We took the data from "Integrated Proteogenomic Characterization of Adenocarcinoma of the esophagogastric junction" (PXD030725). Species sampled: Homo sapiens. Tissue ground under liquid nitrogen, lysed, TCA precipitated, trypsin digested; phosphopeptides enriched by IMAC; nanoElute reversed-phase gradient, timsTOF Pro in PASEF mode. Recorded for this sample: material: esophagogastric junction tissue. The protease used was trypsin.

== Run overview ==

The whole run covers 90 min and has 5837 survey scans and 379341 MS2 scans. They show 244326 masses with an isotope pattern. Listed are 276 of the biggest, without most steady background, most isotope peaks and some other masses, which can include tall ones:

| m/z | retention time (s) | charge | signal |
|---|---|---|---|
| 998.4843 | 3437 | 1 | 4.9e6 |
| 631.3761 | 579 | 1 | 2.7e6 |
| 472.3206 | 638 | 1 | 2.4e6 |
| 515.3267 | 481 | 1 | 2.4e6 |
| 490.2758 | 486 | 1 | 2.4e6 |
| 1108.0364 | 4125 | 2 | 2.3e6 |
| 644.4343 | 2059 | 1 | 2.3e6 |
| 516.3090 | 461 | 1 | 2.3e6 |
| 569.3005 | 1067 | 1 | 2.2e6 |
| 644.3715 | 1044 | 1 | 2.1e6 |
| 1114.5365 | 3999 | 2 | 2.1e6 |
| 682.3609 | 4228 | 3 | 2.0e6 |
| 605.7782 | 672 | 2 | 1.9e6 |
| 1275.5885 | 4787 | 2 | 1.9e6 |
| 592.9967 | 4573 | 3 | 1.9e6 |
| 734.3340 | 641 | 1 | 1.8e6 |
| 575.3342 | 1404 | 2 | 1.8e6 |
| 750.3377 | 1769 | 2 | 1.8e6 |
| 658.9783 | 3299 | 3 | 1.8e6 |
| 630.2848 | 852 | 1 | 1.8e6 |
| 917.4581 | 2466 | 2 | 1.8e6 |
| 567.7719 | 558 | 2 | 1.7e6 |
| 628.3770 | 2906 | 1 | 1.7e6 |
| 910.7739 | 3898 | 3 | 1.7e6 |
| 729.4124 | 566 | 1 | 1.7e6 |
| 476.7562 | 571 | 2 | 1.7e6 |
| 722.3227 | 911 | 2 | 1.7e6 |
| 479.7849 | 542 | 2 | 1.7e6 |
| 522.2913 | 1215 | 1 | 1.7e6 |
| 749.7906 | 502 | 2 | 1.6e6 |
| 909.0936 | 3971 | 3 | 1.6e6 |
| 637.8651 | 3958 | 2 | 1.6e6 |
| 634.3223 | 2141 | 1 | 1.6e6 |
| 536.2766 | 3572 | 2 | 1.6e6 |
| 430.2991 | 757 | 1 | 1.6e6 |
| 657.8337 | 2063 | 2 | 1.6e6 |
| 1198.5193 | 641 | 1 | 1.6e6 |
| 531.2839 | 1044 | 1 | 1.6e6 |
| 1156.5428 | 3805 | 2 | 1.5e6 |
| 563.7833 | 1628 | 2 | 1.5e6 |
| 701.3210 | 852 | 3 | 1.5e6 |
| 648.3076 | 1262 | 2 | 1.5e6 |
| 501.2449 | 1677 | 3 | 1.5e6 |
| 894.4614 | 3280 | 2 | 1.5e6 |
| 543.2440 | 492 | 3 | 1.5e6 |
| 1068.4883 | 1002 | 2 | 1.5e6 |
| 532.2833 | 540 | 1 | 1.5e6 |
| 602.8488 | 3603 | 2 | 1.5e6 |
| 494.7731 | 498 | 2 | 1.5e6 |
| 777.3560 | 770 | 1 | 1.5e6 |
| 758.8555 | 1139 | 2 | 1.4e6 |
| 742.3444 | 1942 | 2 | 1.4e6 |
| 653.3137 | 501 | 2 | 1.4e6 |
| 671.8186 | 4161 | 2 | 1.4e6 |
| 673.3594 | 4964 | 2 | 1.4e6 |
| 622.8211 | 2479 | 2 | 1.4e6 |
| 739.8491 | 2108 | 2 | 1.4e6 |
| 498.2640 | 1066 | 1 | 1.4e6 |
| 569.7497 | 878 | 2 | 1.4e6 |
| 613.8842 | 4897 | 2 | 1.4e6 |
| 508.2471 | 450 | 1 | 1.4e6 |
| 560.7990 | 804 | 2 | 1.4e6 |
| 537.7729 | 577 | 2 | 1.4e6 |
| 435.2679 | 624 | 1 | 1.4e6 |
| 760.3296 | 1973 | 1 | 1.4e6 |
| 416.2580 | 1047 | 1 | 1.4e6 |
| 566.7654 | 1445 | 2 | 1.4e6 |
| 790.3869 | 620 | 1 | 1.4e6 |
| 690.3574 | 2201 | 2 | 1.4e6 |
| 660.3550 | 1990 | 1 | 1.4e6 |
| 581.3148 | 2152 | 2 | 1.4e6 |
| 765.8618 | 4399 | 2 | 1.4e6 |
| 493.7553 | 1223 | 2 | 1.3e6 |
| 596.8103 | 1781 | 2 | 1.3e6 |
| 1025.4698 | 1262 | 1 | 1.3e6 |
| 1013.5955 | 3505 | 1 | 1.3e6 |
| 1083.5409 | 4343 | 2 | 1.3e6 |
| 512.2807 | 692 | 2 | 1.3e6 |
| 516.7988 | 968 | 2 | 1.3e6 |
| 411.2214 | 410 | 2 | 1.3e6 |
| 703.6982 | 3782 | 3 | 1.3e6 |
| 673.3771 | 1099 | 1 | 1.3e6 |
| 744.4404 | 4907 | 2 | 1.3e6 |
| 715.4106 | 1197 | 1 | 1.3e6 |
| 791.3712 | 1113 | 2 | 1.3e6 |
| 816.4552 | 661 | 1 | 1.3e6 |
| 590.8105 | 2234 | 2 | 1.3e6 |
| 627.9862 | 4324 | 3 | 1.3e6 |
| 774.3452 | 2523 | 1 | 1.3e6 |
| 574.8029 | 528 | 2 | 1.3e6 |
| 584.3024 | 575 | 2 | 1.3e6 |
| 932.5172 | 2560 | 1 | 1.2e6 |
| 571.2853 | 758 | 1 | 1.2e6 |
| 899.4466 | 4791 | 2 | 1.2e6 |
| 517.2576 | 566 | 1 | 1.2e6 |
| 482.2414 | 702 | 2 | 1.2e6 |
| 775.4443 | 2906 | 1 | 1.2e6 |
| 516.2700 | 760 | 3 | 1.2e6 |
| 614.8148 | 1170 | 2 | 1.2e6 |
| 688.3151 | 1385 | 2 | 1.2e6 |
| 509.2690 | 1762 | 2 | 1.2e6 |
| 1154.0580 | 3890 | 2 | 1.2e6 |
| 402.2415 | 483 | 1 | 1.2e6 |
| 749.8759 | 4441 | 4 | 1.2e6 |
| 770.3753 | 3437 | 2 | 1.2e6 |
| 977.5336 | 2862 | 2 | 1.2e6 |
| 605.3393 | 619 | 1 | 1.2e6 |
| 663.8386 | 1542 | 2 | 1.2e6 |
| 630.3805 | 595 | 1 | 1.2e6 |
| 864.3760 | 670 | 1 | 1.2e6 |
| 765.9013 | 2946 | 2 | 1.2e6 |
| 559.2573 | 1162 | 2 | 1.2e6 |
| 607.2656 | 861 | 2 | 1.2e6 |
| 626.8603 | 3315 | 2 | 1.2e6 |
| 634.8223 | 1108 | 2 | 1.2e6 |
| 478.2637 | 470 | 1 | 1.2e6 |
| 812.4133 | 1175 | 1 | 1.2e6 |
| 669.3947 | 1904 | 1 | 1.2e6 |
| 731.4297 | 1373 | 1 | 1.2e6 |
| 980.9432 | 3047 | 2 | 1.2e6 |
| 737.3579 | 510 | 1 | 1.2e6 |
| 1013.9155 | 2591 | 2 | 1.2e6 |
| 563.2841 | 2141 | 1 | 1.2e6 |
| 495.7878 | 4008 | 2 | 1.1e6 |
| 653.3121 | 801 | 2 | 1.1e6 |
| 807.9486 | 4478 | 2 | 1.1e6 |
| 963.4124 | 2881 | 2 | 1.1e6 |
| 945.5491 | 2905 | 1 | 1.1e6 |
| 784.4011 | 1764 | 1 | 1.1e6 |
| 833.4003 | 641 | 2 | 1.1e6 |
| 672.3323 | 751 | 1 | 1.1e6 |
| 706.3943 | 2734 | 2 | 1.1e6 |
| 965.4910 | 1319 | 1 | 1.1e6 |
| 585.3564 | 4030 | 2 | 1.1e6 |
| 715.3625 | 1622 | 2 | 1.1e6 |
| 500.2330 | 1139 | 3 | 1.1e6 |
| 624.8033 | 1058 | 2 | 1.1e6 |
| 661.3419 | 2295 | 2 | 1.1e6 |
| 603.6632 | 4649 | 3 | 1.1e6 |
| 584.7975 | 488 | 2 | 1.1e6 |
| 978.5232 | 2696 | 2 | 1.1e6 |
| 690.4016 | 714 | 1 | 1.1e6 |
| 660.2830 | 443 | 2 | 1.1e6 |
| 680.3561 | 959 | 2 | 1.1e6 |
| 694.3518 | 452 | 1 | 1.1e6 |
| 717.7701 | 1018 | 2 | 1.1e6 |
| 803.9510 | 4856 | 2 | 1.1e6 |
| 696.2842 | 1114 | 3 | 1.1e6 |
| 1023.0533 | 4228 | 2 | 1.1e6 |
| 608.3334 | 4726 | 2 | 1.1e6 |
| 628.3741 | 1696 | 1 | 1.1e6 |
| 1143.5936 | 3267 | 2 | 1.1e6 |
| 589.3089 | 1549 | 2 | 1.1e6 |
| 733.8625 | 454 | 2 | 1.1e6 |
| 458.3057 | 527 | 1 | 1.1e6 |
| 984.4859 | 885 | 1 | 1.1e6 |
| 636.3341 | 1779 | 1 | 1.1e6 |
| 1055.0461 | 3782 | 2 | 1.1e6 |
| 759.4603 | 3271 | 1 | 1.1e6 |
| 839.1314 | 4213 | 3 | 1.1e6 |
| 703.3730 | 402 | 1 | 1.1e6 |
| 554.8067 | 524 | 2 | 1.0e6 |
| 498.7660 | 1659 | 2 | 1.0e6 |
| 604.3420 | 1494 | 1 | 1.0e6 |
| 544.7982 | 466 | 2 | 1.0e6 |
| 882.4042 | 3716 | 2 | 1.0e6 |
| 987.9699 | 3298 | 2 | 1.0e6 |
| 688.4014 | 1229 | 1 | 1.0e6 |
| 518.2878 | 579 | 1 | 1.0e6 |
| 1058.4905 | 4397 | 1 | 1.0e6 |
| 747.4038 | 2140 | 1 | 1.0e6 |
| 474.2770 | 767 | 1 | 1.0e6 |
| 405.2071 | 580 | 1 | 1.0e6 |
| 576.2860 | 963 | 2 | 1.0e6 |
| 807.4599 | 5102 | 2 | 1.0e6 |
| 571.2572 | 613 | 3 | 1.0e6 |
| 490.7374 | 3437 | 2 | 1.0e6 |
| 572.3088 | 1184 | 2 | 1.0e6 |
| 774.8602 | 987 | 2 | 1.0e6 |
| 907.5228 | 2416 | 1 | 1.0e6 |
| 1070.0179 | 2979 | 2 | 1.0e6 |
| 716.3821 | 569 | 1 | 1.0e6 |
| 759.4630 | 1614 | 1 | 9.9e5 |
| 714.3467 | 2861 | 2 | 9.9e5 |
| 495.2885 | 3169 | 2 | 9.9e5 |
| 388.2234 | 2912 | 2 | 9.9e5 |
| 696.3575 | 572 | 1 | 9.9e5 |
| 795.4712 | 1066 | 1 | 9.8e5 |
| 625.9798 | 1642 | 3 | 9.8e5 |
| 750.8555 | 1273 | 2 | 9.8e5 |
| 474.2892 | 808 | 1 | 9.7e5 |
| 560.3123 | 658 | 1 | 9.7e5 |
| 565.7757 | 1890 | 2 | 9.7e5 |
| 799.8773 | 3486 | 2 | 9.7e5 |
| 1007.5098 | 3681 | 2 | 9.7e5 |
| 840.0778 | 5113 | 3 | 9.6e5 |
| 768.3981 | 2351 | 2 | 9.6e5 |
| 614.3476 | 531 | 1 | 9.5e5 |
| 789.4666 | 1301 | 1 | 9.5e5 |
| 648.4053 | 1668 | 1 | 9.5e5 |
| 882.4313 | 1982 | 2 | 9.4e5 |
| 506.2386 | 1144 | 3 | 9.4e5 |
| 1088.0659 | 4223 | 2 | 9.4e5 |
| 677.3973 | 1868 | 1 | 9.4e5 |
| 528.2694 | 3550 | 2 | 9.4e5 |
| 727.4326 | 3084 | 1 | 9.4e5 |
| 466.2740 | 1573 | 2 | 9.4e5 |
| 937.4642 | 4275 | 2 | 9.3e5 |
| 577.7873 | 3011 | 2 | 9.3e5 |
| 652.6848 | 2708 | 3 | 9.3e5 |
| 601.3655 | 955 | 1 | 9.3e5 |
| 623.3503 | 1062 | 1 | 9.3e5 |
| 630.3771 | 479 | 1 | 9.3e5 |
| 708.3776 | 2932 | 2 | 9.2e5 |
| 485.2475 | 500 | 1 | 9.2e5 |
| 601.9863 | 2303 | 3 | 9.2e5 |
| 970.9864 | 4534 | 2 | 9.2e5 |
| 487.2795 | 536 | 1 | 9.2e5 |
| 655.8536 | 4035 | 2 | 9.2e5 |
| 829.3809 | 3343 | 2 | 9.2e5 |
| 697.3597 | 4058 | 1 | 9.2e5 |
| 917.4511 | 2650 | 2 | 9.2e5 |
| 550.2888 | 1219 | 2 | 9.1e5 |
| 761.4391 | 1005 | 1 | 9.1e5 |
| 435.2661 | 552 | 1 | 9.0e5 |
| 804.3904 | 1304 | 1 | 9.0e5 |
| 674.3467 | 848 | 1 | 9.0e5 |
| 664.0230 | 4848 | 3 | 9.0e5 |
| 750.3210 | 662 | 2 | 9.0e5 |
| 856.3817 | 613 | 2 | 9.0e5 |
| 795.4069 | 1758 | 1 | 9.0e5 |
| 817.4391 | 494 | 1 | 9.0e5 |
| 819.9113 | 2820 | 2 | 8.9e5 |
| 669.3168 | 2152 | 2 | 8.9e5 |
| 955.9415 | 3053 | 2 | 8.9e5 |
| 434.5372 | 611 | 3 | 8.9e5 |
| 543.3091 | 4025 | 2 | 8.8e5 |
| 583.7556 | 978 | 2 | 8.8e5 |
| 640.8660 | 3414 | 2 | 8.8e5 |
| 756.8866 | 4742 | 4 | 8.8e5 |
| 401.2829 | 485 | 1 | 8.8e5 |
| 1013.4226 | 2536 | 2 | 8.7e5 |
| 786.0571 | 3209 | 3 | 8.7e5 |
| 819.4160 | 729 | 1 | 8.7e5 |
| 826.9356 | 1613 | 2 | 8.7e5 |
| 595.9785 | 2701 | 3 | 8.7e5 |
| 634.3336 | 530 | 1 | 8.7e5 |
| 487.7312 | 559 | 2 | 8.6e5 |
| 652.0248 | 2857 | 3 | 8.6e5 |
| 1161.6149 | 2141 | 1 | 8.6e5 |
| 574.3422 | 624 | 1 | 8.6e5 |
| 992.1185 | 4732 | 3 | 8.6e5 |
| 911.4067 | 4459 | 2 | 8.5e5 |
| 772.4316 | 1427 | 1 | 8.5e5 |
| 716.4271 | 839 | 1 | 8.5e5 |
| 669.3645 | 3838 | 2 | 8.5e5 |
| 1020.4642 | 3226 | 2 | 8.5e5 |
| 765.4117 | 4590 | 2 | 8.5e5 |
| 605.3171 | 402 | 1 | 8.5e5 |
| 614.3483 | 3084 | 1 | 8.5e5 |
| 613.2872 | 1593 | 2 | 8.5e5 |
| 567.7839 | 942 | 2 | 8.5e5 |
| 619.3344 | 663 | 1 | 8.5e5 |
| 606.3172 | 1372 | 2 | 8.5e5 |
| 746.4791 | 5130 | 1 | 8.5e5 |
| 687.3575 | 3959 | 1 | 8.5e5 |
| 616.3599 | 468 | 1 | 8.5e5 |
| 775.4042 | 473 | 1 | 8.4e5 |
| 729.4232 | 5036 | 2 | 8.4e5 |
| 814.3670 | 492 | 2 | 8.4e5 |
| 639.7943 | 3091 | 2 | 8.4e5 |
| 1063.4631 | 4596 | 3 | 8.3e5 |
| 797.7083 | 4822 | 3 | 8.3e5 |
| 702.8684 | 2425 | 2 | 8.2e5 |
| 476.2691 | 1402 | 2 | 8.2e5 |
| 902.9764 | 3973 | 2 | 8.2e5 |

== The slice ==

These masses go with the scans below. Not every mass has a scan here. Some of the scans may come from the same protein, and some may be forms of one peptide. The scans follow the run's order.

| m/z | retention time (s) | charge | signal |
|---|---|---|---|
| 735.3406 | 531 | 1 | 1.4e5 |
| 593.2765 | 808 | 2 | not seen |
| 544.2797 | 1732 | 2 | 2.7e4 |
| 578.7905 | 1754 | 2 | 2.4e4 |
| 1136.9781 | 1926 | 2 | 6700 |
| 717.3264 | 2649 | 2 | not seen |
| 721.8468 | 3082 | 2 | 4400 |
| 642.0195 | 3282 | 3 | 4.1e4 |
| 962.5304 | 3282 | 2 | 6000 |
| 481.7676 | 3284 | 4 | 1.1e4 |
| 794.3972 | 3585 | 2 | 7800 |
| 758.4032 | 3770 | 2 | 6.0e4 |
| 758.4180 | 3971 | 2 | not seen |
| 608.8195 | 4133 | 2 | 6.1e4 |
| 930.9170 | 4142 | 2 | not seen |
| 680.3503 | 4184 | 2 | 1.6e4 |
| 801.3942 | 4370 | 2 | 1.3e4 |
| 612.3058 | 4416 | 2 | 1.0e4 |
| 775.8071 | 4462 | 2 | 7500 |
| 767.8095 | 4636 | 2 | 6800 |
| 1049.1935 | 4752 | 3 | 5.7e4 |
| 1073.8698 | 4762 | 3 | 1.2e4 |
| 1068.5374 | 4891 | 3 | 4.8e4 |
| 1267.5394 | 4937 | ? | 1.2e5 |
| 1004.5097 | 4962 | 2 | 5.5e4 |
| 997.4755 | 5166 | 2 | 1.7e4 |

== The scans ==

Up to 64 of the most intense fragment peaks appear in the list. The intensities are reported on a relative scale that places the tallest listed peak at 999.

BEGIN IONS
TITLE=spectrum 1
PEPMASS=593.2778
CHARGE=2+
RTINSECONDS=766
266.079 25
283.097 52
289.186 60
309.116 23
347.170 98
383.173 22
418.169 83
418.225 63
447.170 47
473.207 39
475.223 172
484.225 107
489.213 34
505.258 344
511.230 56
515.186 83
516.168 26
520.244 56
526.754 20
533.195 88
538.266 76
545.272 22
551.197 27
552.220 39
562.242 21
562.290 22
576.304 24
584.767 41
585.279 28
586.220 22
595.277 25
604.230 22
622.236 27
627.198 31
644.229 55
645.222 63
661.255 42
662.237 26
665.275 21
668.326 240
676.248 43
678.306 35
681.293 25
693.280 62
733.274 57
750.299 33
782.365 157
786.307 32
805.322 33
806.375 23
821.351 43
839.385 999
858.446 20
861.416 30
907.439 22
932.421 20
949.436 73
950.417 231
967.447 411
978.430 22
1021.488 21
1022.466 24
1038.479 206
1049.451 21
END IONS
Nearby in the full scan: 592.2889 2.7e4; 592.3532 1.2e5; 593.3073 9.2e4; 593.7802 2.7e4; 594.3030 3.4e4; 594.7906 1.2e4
Identified fragments:
289.186 → y3 +AAK
418.225 → y4 +E
505.258 → y5 +S
668.326 → y6 +Y
782.365 → y7 +N
839.385 → y8 +G
967.447 → y9 +Q
484.225 → y9^2
1038.479 → y10 +A
347.170 → b3 +FAQ
681.293 → b6 +GNY
383.173 → y7-NH3^2
949.436 → y9-H2O
950.417 → y9-NH3
475.223 → y9-H2O^2
511.230 → y10-NH3^2
584.767 → precursor-NH3^2
Proposed peptides:
1. FAQGNYSEAAK (99%)
From: Clathrin heavy chain 1 (CLTC, Q00610)

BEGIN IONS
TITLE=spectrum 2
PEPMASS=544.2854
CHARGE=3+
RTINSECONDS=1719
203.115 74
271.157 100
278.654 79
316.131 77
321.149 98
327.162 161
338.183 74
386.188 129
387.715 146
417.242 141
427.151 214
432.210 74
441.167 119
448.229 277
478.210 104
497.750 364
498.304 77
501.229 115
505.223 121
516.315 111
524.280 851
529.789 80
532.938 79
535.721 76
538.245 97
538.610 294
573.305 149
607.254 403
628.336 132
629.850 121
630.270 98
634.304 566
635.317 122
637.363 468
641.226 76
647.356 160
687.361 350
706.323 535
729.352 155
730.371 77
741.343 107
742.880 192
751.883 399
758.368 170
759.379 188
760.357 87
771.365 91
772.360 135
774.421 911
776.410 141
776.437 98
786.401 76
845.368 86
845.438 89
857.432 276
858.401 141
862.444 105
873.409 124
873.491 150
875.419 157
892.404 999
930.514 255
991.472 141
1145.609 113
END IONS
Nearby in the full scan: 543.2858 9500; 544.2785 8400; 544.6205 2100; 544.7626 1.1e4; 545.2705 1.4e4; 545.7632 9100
Identified fragments:
338.183 → y2 +YR
524.280 → y4 +SV
637.363 → y5 +I
774.421 → y6 +H
387.715 → y6^2
873.491 → y7 +V
930.514 → y8 +G
529.789 → y9^2 +Q
1145.609 → y10 +S
573.305 → y10^2
629.850 → y11^2 +I
687.361 → y12^2 +D
751.883 → y13^2 +E
758.368 → b7
857.432 → b8 +V
497.750 → b9^2 +H
742.880 → y13-H2O^2
741.343 → b7-NH3
730.371 → a7
538.610 → precursor-NH3^3
Proposed peptides:
1. KEDISQGVHISVYR (99%)
From: U4/U6 small nuclear ribonucleoprotein Prp3 (PRPF3, O43395)

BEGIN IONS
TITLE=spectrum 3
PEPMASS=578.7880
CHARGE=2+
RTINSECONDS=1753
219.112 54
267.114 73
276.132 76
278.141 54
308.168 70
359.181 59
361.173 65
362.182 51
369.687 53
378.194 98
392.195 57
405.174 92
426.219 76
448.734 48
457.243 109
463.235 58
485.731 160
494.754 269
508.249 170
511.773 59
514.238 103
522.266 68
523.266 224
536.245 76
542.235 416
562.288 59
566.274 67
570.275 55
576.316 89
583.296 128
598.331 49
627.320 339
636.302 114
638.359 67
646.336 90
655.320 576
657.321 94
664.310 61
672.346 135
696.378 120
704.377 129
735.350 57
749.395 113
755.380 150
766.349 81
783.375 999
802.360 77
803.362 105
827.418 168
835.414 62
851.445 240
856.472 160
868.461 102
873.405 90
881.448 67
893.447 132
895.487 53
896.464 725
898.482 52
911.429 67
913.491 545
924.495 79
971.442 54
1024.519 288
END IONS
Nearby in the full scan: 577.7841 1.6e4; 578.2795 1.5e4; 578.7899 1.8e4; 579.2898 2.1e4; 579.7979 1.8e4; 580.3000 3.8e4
Identified fragments:
881.448 → y7
276.132 → b2 +FQ
405.174 → b3 +E
542.235 → b4 +H
655.320 → b5 +L
783.375 → b6 +Q
392.195 → b6^2
896.464 → b7 +L
448.734 → b7^2
1024.519 → b8 +Q
766.349 → b6-NH3
514.238 → a4
627.320 → a5
755.380 → a6
868.461 → a7
570.275 → precursor-NH3^2
508.249 → int(QEHL)
Proposed peptides:
1. FQEHLQLQN (99%)
From: Clathrin heavy chain 1 (CLTC, Q00610)

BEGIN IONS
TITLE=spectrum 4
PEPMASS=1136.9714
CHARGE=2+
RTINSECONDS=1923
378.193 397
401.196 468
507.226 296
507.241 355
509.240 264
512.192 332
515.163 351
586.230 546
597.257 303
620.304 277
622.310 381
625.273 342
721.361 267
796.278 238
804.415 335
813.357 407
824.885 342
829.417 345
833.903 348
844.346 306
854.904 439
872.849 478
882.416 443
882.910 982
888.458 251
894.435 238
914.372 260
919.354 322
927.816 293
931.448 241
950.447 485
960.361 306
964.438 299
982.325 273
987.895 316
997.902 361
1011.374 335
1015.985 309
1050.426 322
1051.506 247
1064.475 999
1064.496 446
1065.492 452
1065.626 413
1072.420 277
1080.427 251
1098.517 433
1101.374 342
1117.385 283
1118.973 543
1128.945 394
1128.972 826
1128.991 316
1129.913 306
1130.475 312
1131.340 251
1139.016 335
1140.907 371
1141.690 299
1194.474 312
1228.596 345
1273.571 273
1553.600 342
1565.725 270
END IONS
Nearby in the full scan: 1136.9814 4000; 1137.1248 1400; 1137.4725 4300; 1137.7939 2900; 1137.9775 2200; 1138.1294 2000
Identified fragments:
507.241 → y4
721.361 → y6 +TL
950.447 → y9 +GGN(+0.98)
1064.475 → y10 +N
982.325 → b9
1273.571 → y12-H2O
586.230 → b6-H2O
Proposed peptides:
1. EGIC(+57.02)GSC(+57.02)AM(+15.99)NINGGN(+0.98)TLAC(+57.02)TR (65%)
2. EGIC(+57.02)GSC(+57.02)AM(+15.99)NIN(+0.98)GGNTLAC(+57.02)TR (10%)
3. other (25%)
These differ only in where the modification sits.
From: Succinate dehydrogenase [ubiquinone] iron-sulfur subunit, mitochondrial (SDHB, P21912), if the peptide is right

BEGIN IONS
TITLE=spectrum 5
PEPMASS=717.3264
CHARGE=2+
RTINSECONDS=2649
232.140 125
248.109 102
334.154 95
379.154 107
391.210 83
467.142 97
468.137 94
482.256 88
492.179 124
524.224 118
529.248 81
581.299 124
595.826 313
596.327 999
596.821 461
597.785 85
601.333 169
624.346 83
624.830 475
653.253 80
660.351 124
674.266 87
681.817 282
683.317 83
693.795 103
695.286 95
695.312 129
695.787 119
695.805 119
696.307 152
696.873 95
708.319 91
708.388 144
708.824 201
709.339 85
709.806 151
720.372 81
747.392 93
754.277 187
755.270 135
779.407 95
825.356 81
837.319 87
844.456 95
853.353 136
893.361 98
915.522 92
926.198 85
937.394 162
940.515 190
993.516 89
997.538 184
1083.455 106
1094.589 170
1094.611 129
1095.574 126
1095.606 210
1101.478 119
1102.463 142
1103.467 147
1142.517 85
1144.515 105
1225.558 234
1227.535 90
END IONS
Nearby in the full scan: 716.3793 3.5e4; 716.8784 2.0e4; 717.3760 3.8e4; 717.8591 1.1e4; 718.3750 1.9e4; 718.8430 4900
Identified fragments:
581.299 → y4
1142.517 → y9
1225.558 → y10 +T(-18.01)
681.817 → y11^2 +H
524.224 → b5
754.277 → b7 +DD
853.353 → b8 +V
1101.478 → b10 +TF
1083.455 → b10-H2O
825.356 → a8
708.319 → precursor-H2O^2
708.824 → precursor-NH3^2
Proposed peptides:
1. AHT(-18.01)MTDDVTFWK (80%)
2. other (20%)
From: Clathrin heavy chain 1 (CLTC, Q00610), if the peptide is right

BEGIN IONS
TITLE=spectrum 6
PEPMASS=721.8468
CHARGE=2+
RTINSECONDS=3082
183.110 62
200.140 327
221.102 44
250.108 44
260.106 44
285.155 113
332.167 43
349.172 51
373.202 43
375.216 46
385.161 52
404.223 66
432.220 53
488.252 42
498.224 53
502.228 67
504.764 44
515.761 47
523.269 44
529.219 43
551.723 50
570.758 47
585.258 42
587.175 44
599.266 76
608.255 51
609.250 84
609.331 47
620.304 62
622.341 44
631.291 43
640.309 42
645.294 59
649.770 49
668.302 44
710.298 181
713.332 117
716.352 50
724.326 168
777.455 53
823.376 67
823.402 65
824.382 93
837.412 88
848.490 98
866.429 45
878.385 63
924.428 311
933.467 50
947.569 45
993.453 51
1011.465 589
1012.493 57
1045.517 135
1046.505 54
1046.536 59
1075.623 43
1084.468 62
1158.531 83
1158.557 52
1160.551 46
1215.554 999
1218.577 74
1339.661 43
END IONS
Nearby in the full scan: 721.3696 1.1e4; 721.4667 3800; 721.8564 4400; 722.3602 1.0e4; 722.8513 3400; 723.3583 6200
Identified fragments:
349.172 → y3 +SDK
609.250 → y5 +ME
710.298 → y6 +T
823.376 → y7 +L
924.428 → y8 +T
1011.465 → y9 +S
1158.531 → y10 +F
1215.554 → y11 +G
285.155 → b3 +NIG
432.220 → b4 +F
620.304 → b6 +ST
993.453 → y9-H2O
570.758 → y10-H2O^2
599.266 → y11-H2O^2
502.228 → b5-NH3
716.352 → b7-NH3
200.140 → a2
713.332 → precursor-NH3^2
Proposed peptides:
1. NIGFSTLTMESDK (99%)
From: Clathrin heavy chain 1 (CLTC, Q00610) (or a close relative)

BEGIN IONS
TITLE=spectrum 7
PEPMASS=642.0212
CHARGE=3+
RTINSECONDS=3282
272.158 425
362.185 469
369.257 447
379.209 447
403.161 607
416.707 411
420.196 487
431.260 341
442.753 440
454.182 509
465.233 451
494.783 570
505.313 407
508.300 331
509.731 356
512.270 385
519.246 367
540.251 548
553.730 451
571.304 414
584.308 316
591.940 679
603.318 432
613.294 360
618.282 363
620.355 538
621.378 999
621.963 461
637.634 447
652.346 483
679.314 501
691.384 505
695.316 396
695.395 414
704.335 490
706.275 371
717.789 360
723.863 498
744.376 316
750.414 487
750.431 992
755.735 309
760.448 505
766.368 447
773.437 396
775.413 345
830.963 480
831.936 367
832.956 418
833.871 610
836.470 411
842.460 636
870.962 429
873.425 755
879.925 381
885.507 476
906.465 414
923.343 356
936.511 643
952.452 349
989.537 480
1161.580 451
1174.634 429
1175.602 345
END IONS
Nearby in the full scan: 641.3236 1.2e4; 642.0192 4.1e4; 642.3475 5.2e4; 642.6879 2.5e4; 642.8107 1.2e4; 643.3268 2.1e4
Identified fragments:
508.300 → y4
621.378 → y5 +L
750.431 → y6 +E
936.511 → y7 +W
512.270 → y8^2 +S
773.437 → y13^2
379.209 → b3 +LQH
620.355 → b5 +IQ
691.384 → b6 +A
494.783 → b9^2 +PLS
1174.634 → b10 +W
652.346 → b11^2 +E
836.470 → b14^2 +LVR
832.956 → y14-H2O^2
362.185 → b3-NH3
603.318 → b5-NH3
442.753 → b8-NH3^2
403.161 → int(SWE)
613.294 → int(PLSWE)
Proposed peptides:
1. LQHIQAPLSWELVRPH (99%)
From: Thiol S-methyltransferase TMT1A (TMT1A, Q9H8H3)

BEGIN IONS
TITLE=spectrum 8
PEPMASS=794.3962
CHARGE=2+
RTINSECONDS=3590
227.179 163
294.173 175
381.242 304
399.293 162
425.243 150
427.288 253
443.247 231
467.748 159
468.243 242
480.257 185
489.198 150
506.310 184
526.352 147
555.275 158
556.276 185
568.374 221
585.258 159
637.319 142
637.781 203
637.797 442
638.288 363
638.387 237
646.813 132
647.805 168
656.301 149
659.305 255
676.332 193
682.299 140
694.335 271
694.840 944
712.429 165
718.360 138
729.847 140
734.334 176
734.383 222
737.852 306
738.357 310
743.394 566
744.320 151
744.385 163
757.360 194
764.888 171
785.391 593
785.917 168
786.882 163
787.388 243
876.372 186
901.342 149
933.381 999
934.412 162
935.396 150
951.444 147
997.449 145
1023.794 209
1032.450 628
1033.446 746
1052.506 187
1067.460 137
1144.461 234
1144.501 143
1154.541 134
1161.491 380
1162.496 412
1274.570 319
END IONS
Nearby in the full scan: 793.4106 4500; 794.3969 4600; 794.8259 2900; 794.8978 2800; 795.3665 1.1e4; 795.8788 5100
Identified fragments: none
Proposed peptides: none found

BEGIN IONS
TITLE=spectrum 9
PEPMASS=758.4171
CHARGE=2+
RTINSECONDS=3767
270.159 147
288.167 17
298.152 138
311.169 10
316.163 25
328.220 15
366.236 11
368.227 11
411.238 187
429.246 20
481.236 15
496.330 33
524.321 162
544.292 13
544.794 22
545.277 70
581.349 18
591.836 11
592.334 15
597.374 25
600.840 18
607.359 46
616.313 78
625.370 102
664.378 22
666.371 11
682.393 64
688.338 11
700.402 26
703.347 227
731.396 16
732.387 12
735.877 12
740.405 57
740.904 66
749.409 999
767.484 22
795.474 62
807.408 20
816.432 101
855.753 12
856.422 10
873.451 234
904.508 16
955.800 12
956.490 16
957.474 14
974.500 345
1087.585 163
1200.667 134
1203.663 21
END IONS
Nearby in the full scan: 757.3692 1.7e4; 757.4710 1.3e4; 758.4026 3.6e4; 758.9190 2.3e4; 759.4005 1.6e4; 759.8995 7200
Identified fragments:
545.277 → y4
616.313 → y5 +A
703.347 → y6 +S
816.432 → y7 +I
873.451 → y8 +G
974.500 → y9 +T
1087.585 → y10 +L
544.292 → y10^2
1200.667 → y11 +L
600.840 → y11^2
316.163 → b2 +W(+15.99)L
429.246 → b3 +L
700.402 → b6 +LTG
856.422 → y8-NH3
956.490 → y9-H2O
957.474 → y9-NH3
591.836 → y11-H2O^2
298.152 → b2-H2O
411.238 → b3-H2O
524.321 → b4-H2O
625.370 → b5-H2O
682.393 → b6-H2O
795.474 → b7-H2O
288.167 → a2
749.409 → precursor-H2O^2
328.220 → int(LLT)
592.334 → y11-H2O^2 iso1
Proposed peptides:
1. W(+15.99)LLLTGISAQQNR (75%)
2. other (25%)
From: Clathrin heavy chain 1 (CLTC, Q00610), if the peptide is right

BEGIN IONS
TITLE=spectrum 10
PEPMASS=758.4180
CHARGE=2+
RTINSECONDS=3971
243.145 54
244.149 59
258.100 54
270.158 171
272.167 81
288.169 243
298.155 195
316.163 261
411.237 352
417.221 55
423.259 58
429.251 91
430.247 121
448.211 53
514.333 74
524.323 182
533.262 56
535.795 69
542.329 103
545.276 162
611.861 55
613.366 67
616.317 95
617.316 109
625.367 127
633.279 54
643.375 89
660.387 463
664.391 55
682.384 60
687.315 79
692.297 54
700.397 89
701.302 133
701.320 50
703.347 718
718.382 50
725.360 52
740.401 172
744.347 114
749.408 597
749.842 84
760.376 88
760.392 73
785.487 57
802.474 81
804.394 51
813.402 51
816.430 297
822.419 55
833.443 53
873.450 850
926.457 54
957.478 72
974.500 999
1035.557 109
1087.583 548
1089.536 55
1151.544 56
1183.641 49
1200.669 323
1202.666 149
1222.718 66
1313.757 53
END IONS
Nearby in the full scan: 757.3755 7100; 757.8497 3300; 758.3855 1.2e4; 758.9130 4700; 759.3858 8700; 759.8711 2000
Identified fragments:
417.221 → y3 +QNR
545.276 → y4 +Q
616.317 → y5 +A
703.347 → y6 +S
816.430 → y7 +I
873.450 → y8 +G
974.500 → y9 +T
1087.583 → y10 +L
1200.669 → y11 +L
1313.757 → y12 +L
316.163 → b2 +W(+15.99)L
429.251 → b3 +L
542.329 → b4 +L
643.375 → b5 +T
700.397 → b6 +G
957.478 → y9-NH3
1183.641 → y11-NH3
298.155 → b2-H2O
411.237 → b3-H2O
524.323 → b4-H2O
625.367 → b5-H2O
682.384 → b6-H2O
288.169 → a2
749.408 → precursor-H2O^2
Proposed peptides:
1. W(+15.99)LLLTGISAQQNR (90%)
From: Clathrin heavy chain 1 (CLTC, Q00610)

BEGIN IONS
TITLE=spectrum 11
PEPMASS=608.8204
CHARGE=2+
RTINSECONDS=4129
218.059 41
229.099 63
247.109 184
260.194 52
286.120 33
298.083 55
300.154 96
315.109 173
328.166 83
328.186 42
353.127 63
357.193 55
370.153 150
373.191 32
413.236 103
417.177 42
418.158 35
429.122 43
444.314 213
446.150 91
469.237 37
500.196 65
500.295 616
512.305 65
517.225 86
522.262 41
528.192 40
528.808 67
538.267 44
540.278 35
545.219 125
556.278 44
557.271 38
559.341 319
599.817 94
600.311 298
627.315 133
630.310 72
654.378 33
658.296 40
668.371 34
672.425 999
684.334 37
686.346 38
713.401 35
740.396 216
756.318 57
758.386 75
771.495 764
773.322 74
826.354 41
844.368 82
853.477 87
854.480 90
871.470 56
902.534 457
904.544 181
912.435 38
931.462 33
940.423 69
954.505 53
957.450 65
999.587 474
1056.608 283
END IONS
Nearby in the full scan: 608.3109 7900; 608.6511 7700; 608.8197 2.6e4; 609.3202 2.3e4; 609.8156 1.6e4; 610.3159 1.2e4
Identified fragments:
260.194 → y2 +IK
444.314 → y4 +AL
559.341 → y5 +D
672.425 → y6 +L
771.495 → y7 +V
902.534 → y8 +M
999.587 → y9 +P
500.295 → y9^2
1056.608 → y10 +G
528.808 → y10^2
218.059 → b2 +C(+57.02)G
315.109 → b3 +P
446.150 → b4 +M
545.219 → b5 +V
658.296 → b6 +L
773.322 → b7 +D
844.368 → b8 +A
957.450 → b9 +L
826.354 → b8-H2O
418.158 → a4
517.225 → a5
630.310 → a6
599.817 → precursor-H2O^2
600.311 → precursor-NH3^2
229.099 → int(PM)
286.120 → int(GPM)
300.154 → int(LDA)
328.166 → int(PMV)
328.186 → int(VLD)
413.236 → int(LDAL)
556.278 → int(PMVLD)
627.315 → int(PMVLDA)
Proposed peptides:
1. C(+57.02)GPMVLDALIK (99%)
From: Succinate dehydrogenase [ubiquinone] iron-sulfur subunit, mitochondrial (SDHB, P21912)

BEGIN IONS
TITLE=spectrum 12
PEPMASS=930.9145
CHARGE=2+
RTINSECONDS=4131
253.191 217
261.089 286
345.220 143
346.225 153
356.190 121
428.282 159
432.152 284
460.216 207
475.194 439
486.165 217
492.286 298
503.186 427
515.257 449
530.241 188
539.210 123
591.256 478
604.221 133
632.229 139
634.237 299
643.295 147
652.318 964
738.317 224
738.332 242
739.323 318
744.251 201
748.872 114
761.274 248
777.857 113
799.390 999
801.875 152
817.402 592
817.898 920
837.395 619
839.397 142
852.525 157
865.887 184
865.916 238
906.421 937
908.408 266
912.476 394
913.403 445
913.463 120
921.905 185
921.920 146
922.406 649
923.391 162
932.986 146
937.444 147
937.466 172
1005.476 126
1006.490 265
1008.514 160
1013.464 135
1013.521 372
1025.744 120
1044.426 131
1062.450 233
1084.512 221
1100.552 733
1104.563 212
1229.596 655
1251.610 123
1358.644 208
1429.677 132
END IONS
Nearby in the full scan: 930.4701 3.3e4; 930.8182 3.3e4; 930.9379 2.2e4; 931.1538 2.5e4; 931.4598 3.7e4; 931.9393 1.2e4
Identified fragments:
345.220 → y3 +AVR
492.286 → y4 +F
652.318 → y5 +C(+57.02)
799.390 → y6 +F
912.476 → y7 +L
1013.521 → y8 +T
1100.552 → y9 +S
1229.596 → y10 +E
1358.644 → y11 +E
1429.677 → y12 +A
261.089 → b2 +ME
432.152 → b4 +GN
503.186 → b5 +A
632.229 → b6 +E
761.274 → b7 +E
1062.450 → b10 +STL
486.165 → b5-NH3
744.251 → b7-NH3
1044.426 → b10-H2O
475.194 → a5
921.905 → precursor-H2O^2
922.406 → precursor-NH3^2
Proposed peptides:
1. MEGNAEESTLFC(+57.02)FAVR (99%)
From: Clathrin heavy chain 1 (CLTC, Q00610)

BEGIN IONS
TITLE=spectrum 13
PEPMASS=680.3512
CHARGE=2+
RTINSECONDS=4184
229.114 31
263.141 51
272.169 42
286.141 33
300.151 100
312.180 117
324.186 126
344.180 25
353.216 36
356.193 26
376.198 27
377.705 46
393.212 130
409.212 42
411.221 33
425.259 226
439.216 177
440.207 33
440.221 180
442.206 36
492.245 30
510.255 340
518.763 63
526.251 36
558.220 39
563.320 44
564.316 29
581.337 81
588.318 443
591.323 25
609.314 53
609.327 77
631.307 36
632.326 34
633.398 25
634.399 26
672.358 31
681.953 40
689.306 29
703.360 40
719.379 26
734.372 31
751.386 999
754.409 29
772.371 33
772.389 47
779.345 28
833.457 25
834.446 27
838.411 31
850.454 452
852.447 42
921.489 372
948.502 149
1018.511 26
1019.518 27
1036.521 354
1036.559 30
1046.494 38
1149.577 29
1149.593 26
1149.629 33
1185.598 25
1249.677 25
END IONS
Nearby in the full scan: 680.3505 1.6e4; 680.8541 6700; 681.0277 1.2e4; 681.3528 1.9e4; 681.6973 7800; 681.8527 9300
Identified fragments:
312.180 → y2 +HR
425.259 → y3 +L
588.318 → y4 +Y
751.386 → y5 +Y
376.198 → y5^2
850.454 → y6 +V
921.489 → y7 +A
1036.521 → y8 +D
518.763 → y8^2
1149.593 → y9 +L
324.186 → b3 +(-17.03)-QVL
439.216 → b4 +D
510.255 → b5 +A
609.327 → b6 +V
772.389 → b7 +Y
1185.598 → b10 +YLH
734.372 → y5-NH3
1018.511 → y8-H2O
492.245 → b5-H2O
591.323 → b6-H2O
411.221 → a4
263.141 → int(VY)
286.141 → int(DAV)
1019.518 → y8-H2O iso1
Proposed peptides:
1. (-17.03)-QVLDAVYYLHR (99%)
From: Calcium/calmodulin-dependent protein kinase type 1D (CAMK1D, Q8IU85)

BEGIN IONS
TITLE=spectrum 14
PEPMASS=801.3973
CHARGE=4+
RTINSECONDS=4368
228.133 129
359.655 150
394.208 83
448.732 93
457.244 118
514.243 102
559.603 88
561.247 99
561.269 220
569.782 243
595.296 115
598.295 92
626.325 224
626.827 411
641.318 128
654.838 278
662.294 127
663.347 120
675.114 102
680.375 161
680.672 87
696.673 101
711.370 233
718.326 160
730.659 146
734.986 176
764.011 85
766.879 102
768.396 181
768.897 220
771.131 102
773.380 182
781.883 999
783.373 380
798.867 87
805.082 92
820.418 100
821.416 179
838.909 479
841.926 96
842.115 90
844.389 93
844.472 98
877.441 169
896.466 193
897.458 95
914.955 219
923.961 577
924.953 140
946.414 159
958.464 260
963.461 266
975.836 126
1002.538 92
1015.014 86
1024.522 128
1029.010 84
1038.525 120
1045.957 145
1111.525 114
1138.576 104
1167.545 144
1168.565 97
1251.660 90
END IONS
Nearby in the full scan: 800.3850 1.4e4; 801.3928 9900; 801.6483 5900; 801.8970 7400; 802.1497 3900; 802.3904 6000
Identified fragments:
783.373 → b6
896.466 → b7 +L
448.732 → b7^2
1024.522 → b8 +Q
1138.576 → b9 +N
569.782 → b9^2
1251.660 → b10 +L
626.325 → b10^2
654.838 → b11^2 +G
711.370 → b12^2 +I
768.396 → b13^2 +N
963.461 → y8-H2O
561.269 → b9-NH3^2
768.897 → b13^2 iso1
Proposed peptides:
1. FQEHLQLQNLGINPANIGFSTLTM(+57.02)ESDK (20%)
2. FQEHLQLQNLGINPANIGFSTLTME(+57.02)SDK (5%)
3. FQEHLQLQNLGINPANIGFSTLTMESD(+57.02)K (5%)
4. other (70%)
These differ only in where the modification sits.
From: Clathrin heavy chain 1 (CLTC, Q00610), if the peptide is right

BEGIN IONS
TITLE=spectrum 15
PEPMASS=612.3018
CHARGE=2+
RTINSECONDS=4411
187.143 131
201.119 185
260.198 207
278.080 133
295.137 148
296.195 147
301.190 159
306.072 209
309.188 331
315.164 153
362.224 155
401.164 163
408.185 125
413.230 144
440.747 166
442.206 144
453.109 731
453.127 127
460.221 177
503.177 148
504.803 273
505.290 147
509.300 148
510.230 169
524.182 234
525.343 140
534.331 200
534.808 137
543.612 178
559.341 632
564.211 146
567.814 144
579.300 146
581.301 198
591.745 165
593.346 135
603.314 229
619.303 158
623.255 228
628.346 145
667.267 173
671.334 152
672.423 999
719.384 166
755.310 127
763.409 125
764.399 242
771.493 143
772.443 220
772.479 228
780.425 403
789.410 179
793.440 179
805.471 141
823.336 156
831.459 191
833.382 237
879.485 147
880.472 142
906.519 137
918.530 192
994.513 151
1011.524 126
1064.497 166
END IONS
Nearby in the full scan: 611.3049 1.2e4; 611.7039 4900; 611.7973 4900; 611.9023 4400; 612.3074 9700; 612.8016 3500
Against scan 11, the neutral mass is about 6.96 Da heavier. Recurring here: scan 11's y2, y5, y6 and y7. Moved by the same mass: that scan's b4 to 453.109.
Identified fragments:
260.198 → y2 +IK
559.341 → y5 +DAL
672.423 → y6 +L
771.493 → y7 +V
918.530 → y8 +M(+15.99)
306.072 → b3 +C(+47.98)GP
453.109 → b4 +M(+15.99)
278.080 → a3
Proposed peptides:
1. C(+47.98)GPM(+15.99)VLDALIK (85%)
2. other (15%)
From: Succinate dehydrogenase [ubiquinone] iron-sulfur subunit, mitochondrial (SDHB, P21912)

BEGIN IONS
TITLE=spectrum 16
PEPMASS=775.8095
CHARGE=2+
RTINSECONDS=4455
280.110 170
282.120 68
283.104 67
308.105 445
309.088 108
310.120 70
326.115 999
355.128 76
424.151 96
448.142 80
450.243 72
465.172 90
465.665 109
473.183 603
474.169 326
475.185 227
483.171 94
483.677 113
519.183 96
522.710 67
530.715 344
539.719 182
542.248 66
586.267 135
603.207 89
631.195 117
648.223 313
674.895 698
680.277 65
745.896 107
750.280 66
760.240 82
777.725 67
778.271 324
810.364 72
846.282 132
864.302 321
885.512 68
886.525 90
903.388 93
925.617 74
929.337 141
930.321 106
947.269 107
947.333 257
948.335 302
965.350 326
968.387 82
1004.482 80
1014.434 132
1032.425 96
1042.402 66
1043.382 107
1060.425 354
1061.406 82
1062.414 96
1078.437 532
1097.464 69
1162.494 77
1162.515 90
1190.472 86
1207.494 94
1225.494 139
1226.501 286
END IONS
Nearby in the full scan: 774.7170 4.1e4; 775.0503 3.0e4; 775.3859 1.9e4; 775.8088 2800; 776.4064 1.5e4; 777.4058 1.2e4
Identified fragments:
326.115 → y2 +C(+57.02)F
473.183 → y3 +F
586.267 → y4 +L
903.388 → y7 +EST
1032.425 → y8 +E
448.142 → b4
519.183 → b5 +A
648.223 → b6 +E
864.302 → b8 +ES
965.350 → b9 +T
1078.437 → b10 +L
1225.494 → b11 +F
308.105 → y2-H2O
1014.434 → y8-H2O
631.195 → b6-NH3
760.240 → b7-NH3
846.282 → b8-H2O
947.333 → b9-H2O
948.335 → b9-NH3
1060.425 → b10-H2O
1061.406 → b10-NH3
1207.494 → b11-H2O
1062.414 → b10-NH3 iso1
Proposed peptides:
1. M(+15.99)EGNAEESTLFC(+57.02)F (99%)
From: Clathrin heavy chain 1 (CLTC, Q00610)

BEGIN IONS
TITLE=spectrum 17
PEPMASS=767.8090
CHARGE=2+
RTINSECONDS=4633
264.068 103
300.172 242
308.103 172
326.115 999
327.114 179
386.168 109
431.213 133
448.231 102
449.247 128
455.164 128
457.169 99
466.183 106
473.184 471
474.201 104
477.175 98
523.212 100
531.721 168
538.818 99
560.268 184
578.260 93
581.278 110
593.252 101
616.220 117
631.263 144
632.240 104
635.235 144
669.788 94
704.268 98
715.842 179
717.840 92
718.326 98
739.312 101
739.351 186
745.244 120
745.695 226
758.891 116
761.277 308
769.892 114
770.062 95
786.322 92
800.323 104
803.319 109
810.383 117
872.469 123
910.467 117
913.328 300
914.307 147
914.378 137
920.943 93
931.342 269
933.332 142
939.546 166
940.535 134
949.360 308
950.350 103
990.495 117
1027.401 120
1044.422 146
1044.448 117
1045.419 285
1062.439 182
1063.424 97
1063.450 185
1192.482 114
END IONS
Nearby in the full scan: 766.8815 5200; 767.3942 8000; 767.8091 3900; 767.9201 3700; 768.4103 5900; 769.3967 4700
Against scan 16, the neutral mass is about 16.00 Da lighter. Shared peaks include that scan's y2 and y3. Shifted by that mass: scan 16's b9 to 949.360, b10 to 1062.439.
Identified fragments:
326.115 → y2 +C(+57.02)F
473.184 → y3 +F
632.240 → b6
761.277 → b7 +E
949.360 → b9 +ST
1062.439 → b10 +L
931.342 → b9-H2O
1044.422 → b10-H2O
1045.419 → b10-NH3
1192.482 → b11-NH3
431.213 → int(ESTL)
1063.450 → b10 iso1
Proposed peptides:
1. MEGNAEESTLFC(+57.02)F (85%)
2. other (15%)
From: Clathrin heavy chain 1 (CLTC, Q00610)

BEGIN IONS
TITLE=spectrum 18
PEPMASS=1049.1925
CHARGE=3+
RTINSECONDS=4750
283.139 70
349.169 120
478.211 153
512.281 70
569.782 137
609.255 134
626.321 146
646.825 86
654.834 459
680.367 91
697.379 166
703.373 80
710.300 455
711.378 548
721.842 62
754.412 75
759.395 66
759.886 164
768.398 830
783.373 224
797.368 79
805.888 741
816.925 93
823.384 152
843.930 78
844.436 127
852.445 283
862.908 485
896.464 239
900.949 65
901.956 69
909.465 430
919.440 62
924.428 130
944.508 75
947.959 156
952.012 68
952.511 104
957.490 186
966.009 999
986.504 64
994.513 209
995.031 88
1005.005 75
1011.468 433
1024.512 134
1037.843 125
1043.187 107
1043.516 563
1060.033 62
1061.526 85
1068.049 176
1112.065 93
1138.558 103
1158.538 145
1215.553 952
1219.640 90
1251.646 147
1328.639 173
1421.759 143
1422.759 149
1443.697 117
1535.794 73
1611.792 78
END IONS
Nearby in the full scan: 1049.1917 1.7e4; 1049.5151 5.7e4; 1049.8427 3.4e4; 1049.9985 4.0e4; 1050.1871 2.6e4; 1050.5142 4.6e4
Relative to scan 6, this peptide measures about 1702.88 Da heavier. Recurring here: scan 6's y3, y5, y6, y7, y8, y9, y10 and y11.
Identified fragments:
349.169 → y3 +SDK
478.211 → y4 +E
609.255 → y5 +M
710.300 → y6 +T
823.384 → y7 +L
924.428 → y8 +T
1011.468 → y9 +S
1158.538 → y10 +F
1215.553 → y11 +G
1328.639 → y12 +I
721.842 → y13^2 +N
805.888 → y15^2 +PA
862.908 → y16^2 +N
919.440 → y17^2 +I
947.959 → y18^2 +G
1061.526 → y20^2 +NL
783.373 → b6
896.464 → b7 +L
1024.512 → b8 +Q
1138.558 → b9 +N
569.782 → b9^2
1251.646 → b10 +L
626.321 → b10^2
654.834 → b11^2 +G
1421.759 → b12 +I
711.378 → b12^2
1535.794 → b13 +N
768.398 → b13^2
816.925 → b14^2 +P
852.445 → b15^2 +A
909.465 → b16^2 +N
966.009 → b17^2 +I
994.513 → b18^2 +G
1068.049 → b19^2 +F
797.368 → y15-NH3^2
759.395 → b13-H2O^2
759.886 → b13-NH3^2
843.930 → b15-NH3^2
900.949 → b16-NH3^2
957.490 → b17-NH3^2
1043.187 → precursor-H2O^3
1043.516 → precursor-NH3^3
283.139 → int(NPA)
844.436 → b15-NH3^2 iso1
1422.759 → b12 iso1
Proposed peptides:
1. FQEHLQLQNLGINPANIGFSTLTMESDK (99%)
From: Clathrin heavy chain 1 (CLTC, Q00610)

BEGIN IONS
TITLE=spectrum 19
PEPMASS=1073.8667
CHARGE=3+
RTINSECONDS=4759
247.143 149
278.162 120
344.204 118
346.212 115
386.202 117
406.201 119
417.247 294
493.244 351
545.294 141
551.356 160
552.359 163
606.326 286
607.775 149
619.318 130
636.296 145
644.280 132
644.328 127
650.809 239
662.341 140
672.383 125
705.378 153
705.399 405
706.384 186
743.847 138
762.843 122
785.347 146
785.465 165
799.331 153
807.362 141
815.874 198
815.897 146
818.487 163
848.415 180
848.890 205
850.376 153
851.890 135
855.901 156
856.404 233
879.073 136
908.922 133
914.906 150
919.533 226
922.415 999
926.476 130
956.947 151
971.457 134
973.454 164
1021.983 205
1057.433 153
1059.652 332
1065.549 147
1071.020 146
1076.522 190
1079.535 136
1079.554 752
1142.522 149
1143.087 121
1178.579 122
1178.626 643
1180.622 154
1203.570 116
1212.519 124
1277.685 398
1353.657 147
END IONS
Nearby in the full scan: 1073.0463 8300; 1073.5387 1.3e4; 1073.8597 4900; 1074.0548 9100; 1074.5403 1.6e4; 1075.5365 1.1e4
Identified fragments:
493.244 → y4
606.326 → y5 +L
705.399 → y6 +V
818.487 → y7 +L
919.533 → y8 +T
1079.554 → y9 +C(+57.02)
1178.626 → y10 +V
1277.685 → y11 +V
1143.087 → y21^2
247.143 → b2 +FV
346.212 → b3 +V
417.247 → b4 +A
922.415 → b18^2
1071.020 → b21^2 +VVV
1065.549 → y20-H2O^2
762.843 → b15-H2O^2
855.901 → b17-H2O^2
856.404 → b17-NH3^2
1142.522 → b22-NH3^2
Proposed peptides:
1. FVVAAGENM(+15.99)HQVADGSVDVVVC(+57.02)TLVLC(+57.02)SVK (90%)
From: Thiol S-methyltransferase TMT1A (TMT1A, Q9H8H3)

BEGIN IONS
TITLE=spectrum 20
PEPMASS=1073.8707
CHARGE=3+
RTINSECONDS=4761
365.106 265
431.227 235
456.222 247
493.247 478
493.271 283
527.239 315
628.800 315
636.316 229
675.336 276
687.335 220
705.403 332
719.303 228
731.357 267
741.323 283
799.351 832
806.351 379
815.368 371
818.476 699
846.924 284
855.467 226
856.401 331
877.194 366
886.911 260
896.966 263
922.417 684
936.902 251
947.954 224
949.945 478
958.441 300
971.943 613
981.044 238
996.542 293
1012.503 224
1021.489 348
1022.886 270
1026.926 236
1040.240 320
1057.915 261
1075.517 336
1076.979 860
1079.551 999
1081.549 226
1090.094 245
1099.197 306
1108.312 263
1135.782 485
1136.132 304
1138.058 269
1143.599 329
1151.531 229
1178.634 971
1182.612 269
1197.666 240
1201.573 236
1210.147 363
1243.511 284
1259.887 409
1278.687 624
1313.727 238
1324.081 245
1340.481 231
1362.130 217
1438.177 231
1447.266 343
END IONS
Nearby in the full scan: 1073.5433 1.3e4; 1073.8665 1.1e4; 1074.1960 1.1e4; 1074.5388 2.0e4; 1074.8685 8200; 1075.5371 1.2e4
The same precursor as scan 19 and at about the same time. Shared peaks include that scan's b18^2, y4, y6, y7, y9 and y10.
Identified fragments:
493.247 → y4
705.403 → y6 +VL
818.476 → y7 +L
1079.551 → y9 +C(+57.02)T
1178.634 → y10 +V
815.368 → b16^2
922.417 → b18^2 +VD
971.943 → b19^2 +V
1021.489 → b20^2 +V
1201.573 → b23^2 +VC(+57.02)T
806.351 → b16-H2O^2
856.401 → b17-NH3^2
Proposed peptides:
1. FVVAAGENM(+15.99)HQVADGSVDVVVC(+57.02)TLVLC(+57.02)SVK (90%)
From: Thiol S-methyltransferase TMT1A (TMT1A, Q9H8H3)

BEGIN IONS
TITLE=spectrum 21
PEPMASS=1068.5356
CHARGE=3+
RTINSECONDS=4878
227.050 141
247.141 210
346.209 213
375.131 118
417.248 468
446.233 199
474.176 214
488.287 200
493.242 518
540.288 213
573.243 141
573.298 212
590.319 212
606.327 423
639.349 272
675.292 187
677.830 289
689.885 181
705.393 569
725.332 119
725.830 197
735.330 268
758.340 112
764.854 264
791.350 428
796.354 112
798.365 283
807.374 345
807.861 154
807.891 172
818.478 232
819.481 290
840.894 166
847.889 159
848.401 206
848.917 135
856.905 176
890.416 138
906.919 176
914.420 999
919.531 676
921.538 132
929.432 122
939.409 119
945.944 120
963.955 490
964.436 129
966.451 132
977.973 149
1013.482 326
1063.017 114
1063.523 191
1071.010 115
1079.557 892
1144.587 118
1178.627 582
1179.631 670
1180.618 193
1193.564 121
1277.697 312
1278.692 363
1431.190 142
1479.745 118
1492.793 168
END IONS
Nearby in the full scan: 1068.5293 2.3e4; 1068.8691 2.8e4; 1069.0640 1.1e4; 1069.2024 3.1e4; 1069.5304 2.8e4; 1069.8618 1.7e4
Against scan 19, this peptide measures about 15.99 Da lighter. Recurring here: that scan's y4, y5, y6, y7, y8, y9, y10 and y11. Moved by the same mass, divided by the ion's charge: scan 19's b18^2 to 914.420, b21^2 to 1063.017.
Identified fragments:
493.242 → y4
606.327 → y5 +L
705.393 → y6 +V
818.478 → y7 +L
919.531 → y8 +T
1079.557 → y9 +C(+57.02)
540.288 → y9^2
1178.627 → y10 +V
1277.697 → y11 +V
639.349 → y11^2
247.141 → b2 +FV
346.209 → b3 +V
417.248 → b4 +A
488.287 → b5 +A
677.830 → b13^2
807.374 → b16^2 +DGS
856.905 → b17^2 +V
914.420 → b18^2 +D
963.955 → b19^2 +V
1013.482 → b20^2 +V
1063.017 → b21^2 +V
1193.564 → b23^2 +C(+57.02)T
798.365 → b16-H2O^2
847.889 → b17-H2O^2
848.401 → b17-NH3^2
375.131 → int(ENM)
1063.523 → b21^2 iso1
1179.631 → y10 iso1
1278.692 → y11 iso1
Proposed peptides:
1. FVVAAGENMHQVADGSVDVVVC(+57.02)TLVLC(+57.02)SVK (99%)
From: Thiol S-methyltransferase TMT1A (TMT1A, Q9H8H3)

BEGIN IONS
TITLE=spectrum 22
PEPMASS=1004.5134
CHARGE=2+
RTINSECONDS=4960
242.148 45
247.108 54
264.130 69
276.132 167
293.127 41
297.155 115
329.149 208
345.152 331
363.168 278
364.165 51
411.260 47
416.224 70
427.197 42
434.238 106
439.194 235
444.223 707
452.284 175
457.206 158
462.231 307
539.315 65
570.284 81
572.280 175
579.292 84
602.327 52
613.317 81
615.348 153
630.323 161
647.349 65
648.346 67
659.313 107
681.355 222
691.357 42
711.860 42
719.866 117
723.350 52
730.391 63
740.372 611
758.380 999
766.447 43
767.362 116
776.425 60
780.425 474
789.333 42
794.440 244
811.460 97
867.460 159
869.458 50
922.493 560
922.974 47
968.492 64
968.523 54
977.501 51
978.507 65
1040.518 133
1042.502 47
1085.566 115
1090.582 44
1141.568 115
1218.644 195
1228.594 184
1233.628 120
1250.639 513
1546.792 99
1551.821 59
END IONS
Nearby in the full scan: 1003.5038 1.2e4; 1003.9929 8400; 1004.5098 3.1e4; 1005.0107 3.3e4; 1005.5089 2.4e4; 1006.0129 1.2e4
Identified fragments:
329.149 → y2 +YF
457.206 → y3 +Q
570.284 → y4 +L
780.425 → y6 +PL
867.460 → y7 +S
968.523 → y8 +T
1250.639 → y11 +PGQ
1546.792 → y14 +PAQ
276.132 → b2 +FQ
363.168 → b3 +S
462.231 → b4 +V
630.323 → b6 +PA
758.380 → b7 +Q
1040.518 → b10 +PGQ
1141.568 → b11 +T
1228.594 → b12 +S
1551.821 → b15 +PLL
439.194 → y3-H2O
1233.628 → y11-NH3
345.152 → b3-H2O
444.223 → b4-H2O
740.372 → b7-H2O
434.238 → a4
602.327 → a6
730.391 → a7
242.148 → int(LQ)
297.155 → int(PAQ)
411.260 → int(SPLL)
452.284 → int(PLLQ)
579.292 → int(PAQPGQ)
615.348 → int(PLLQY)
Proposed peptides:
1. FQSVPAQPGQTSPLLQYF (99%)
From: Clathrin heavy chain 1 (CLTC, Q00610)

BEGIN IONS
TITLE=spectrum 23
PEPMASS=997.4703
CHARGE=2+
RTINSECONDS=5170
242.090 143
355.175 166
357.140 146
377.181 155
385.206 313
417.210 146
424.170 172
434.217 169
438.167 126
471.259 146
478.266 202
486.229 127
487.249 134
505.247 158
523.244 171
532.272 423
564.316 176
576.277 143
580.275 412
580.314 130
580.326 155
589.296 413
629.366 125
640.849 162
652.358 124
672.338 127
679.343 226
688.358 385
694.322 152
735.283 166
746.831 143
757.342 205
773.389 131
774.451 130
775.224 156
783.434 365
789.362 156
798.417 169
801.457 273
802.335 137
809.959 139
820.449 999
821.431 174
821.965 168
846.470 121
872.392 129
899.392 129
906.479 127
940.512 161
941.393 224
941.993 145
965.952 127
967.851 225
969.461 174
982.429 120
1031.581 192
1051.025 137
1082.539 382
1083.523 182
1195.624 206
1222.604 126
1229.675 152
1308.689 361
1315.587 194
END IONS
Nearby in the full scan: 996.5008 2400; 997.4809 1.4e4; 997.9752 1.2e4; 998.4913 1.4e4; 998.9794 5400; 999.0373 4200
Identified fragments:
417.210 → y4
1315.587 → y12
385.206 → b4
532.272 → b5 +F
679.343 → b6 +F
Proposed peptides:
1. AVDVFFPPEAQNDFPVAM (60%)
2. other (40%)
From: Clathrin heavy chain 1 (CLTC, Q00610) (or a close relative), if the peptide is right

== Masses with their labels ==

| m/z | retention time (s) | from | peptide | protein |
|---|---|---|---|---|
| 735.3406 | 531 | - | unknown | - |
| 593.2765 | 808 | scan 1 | FAQGNYSEAAK | CLTC |
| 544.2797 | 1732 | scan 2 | KEDISQGVHISVYR | PRPF3 |
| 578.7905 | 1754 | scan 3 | FQEHLQLQN | CLTC |
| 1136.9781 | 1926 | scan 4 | EGIC(+57.02)GSC(+57.02)AM(+15.99)NINGGN(+0.98)TLAC(+57.02)TR (uncertain) | SDHB, if the peptide is right |
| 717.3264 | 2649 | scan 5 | AHT(-18.01)MTDDVTFWK (uncertain) | CLTC, if the peptide is right |
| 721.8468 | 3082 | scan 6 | NIGFSTLTMESDK | CLTC (or a close relative) |
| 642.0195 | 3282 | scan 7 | LQHIQAPLSWELVRPH | TMT1A |
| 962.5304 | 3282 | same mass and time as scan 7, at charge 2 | LQHIQAPLSWELVRPH | TMT1A |
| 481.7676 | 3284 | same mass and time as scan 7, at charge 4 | LQHIQAPLSWELVRPH | TMT1A |
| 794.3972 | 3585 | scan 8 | unknown | - |
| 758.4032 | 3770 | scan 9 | W(+15.99)LLLTGISAQQNR (uncertain) | CLTC, if the peptide is right |
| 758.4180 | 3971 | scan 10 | W(+15.99)LLLTGISAQQNR | CLTC |
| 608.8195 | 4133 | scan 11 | C(+57.02)GPMVLDALIK | SDHB |
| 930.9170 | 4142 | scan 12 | MEGNAEESTLFC(+57.02)FAVR | CLTC |
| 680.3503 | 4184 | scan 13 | (-17.03)-QVLDAVYYLHR | CAMK1D |
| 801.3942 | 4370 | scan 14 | FQEHLQLQNLGINPANIGFSTLTM(+57.02)ESDK (only a guess) | CLTC, if the peptide is right |
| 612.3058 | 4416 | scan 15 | C(+47.98)GPM(+15.99)VLDALIK | SDHB |
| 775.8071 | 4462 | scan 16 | M(+15.99)EGNAEESTLFC(+57.02)F | CLTC |
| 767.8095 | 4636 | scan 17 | MEGNAEESTLFC(+57.02)F | CLTC |
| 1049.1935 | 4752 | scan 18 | FQEHLQLQNLGINPANIGFSTLTMESDK | CLTC |
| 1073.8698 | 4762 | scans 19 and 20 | FVVAAGENM(+15.99)HQVADGSVDVVVC(+57.02)TLVLC(+57.02)SVK | TMT1A |
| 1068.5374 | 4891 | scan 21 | FVVAAGENMHQVADGSVDVVVC(+57.02)TLVLC(+57.02)SVK | TMT1A |
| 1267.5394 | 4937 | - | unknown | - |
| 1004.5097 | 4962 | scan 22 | FQSVPAQPGQTSPLLQYF | CLTC |
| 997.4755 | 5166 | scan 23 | AVDVFFPPEAQNDFPVAM (uncertain) | CLTC (or a close relative), if the peptide is right |

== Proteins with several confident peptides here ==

- Scans 1, 3, 6, 10, 12, 16, 17, 18 and 22: 8 peptides of Clathrin heavy chain 1 (CLTC, Q00610). These scans cover residues 9-36, 164-176, 206-221, 372-382 and 401-418 of its 1675 residues. 1 of the peptides could also come from a close relative. Scans 5, 9, 14 and 23 may belong here too.
- Scans 7, 19, 20 and 21: 2 peptides of Thiol S-methyltransferase TMT1A (TMT1A, Q9H8H3). These scans cover residues 122-151 and 222-237 of its 244 residues.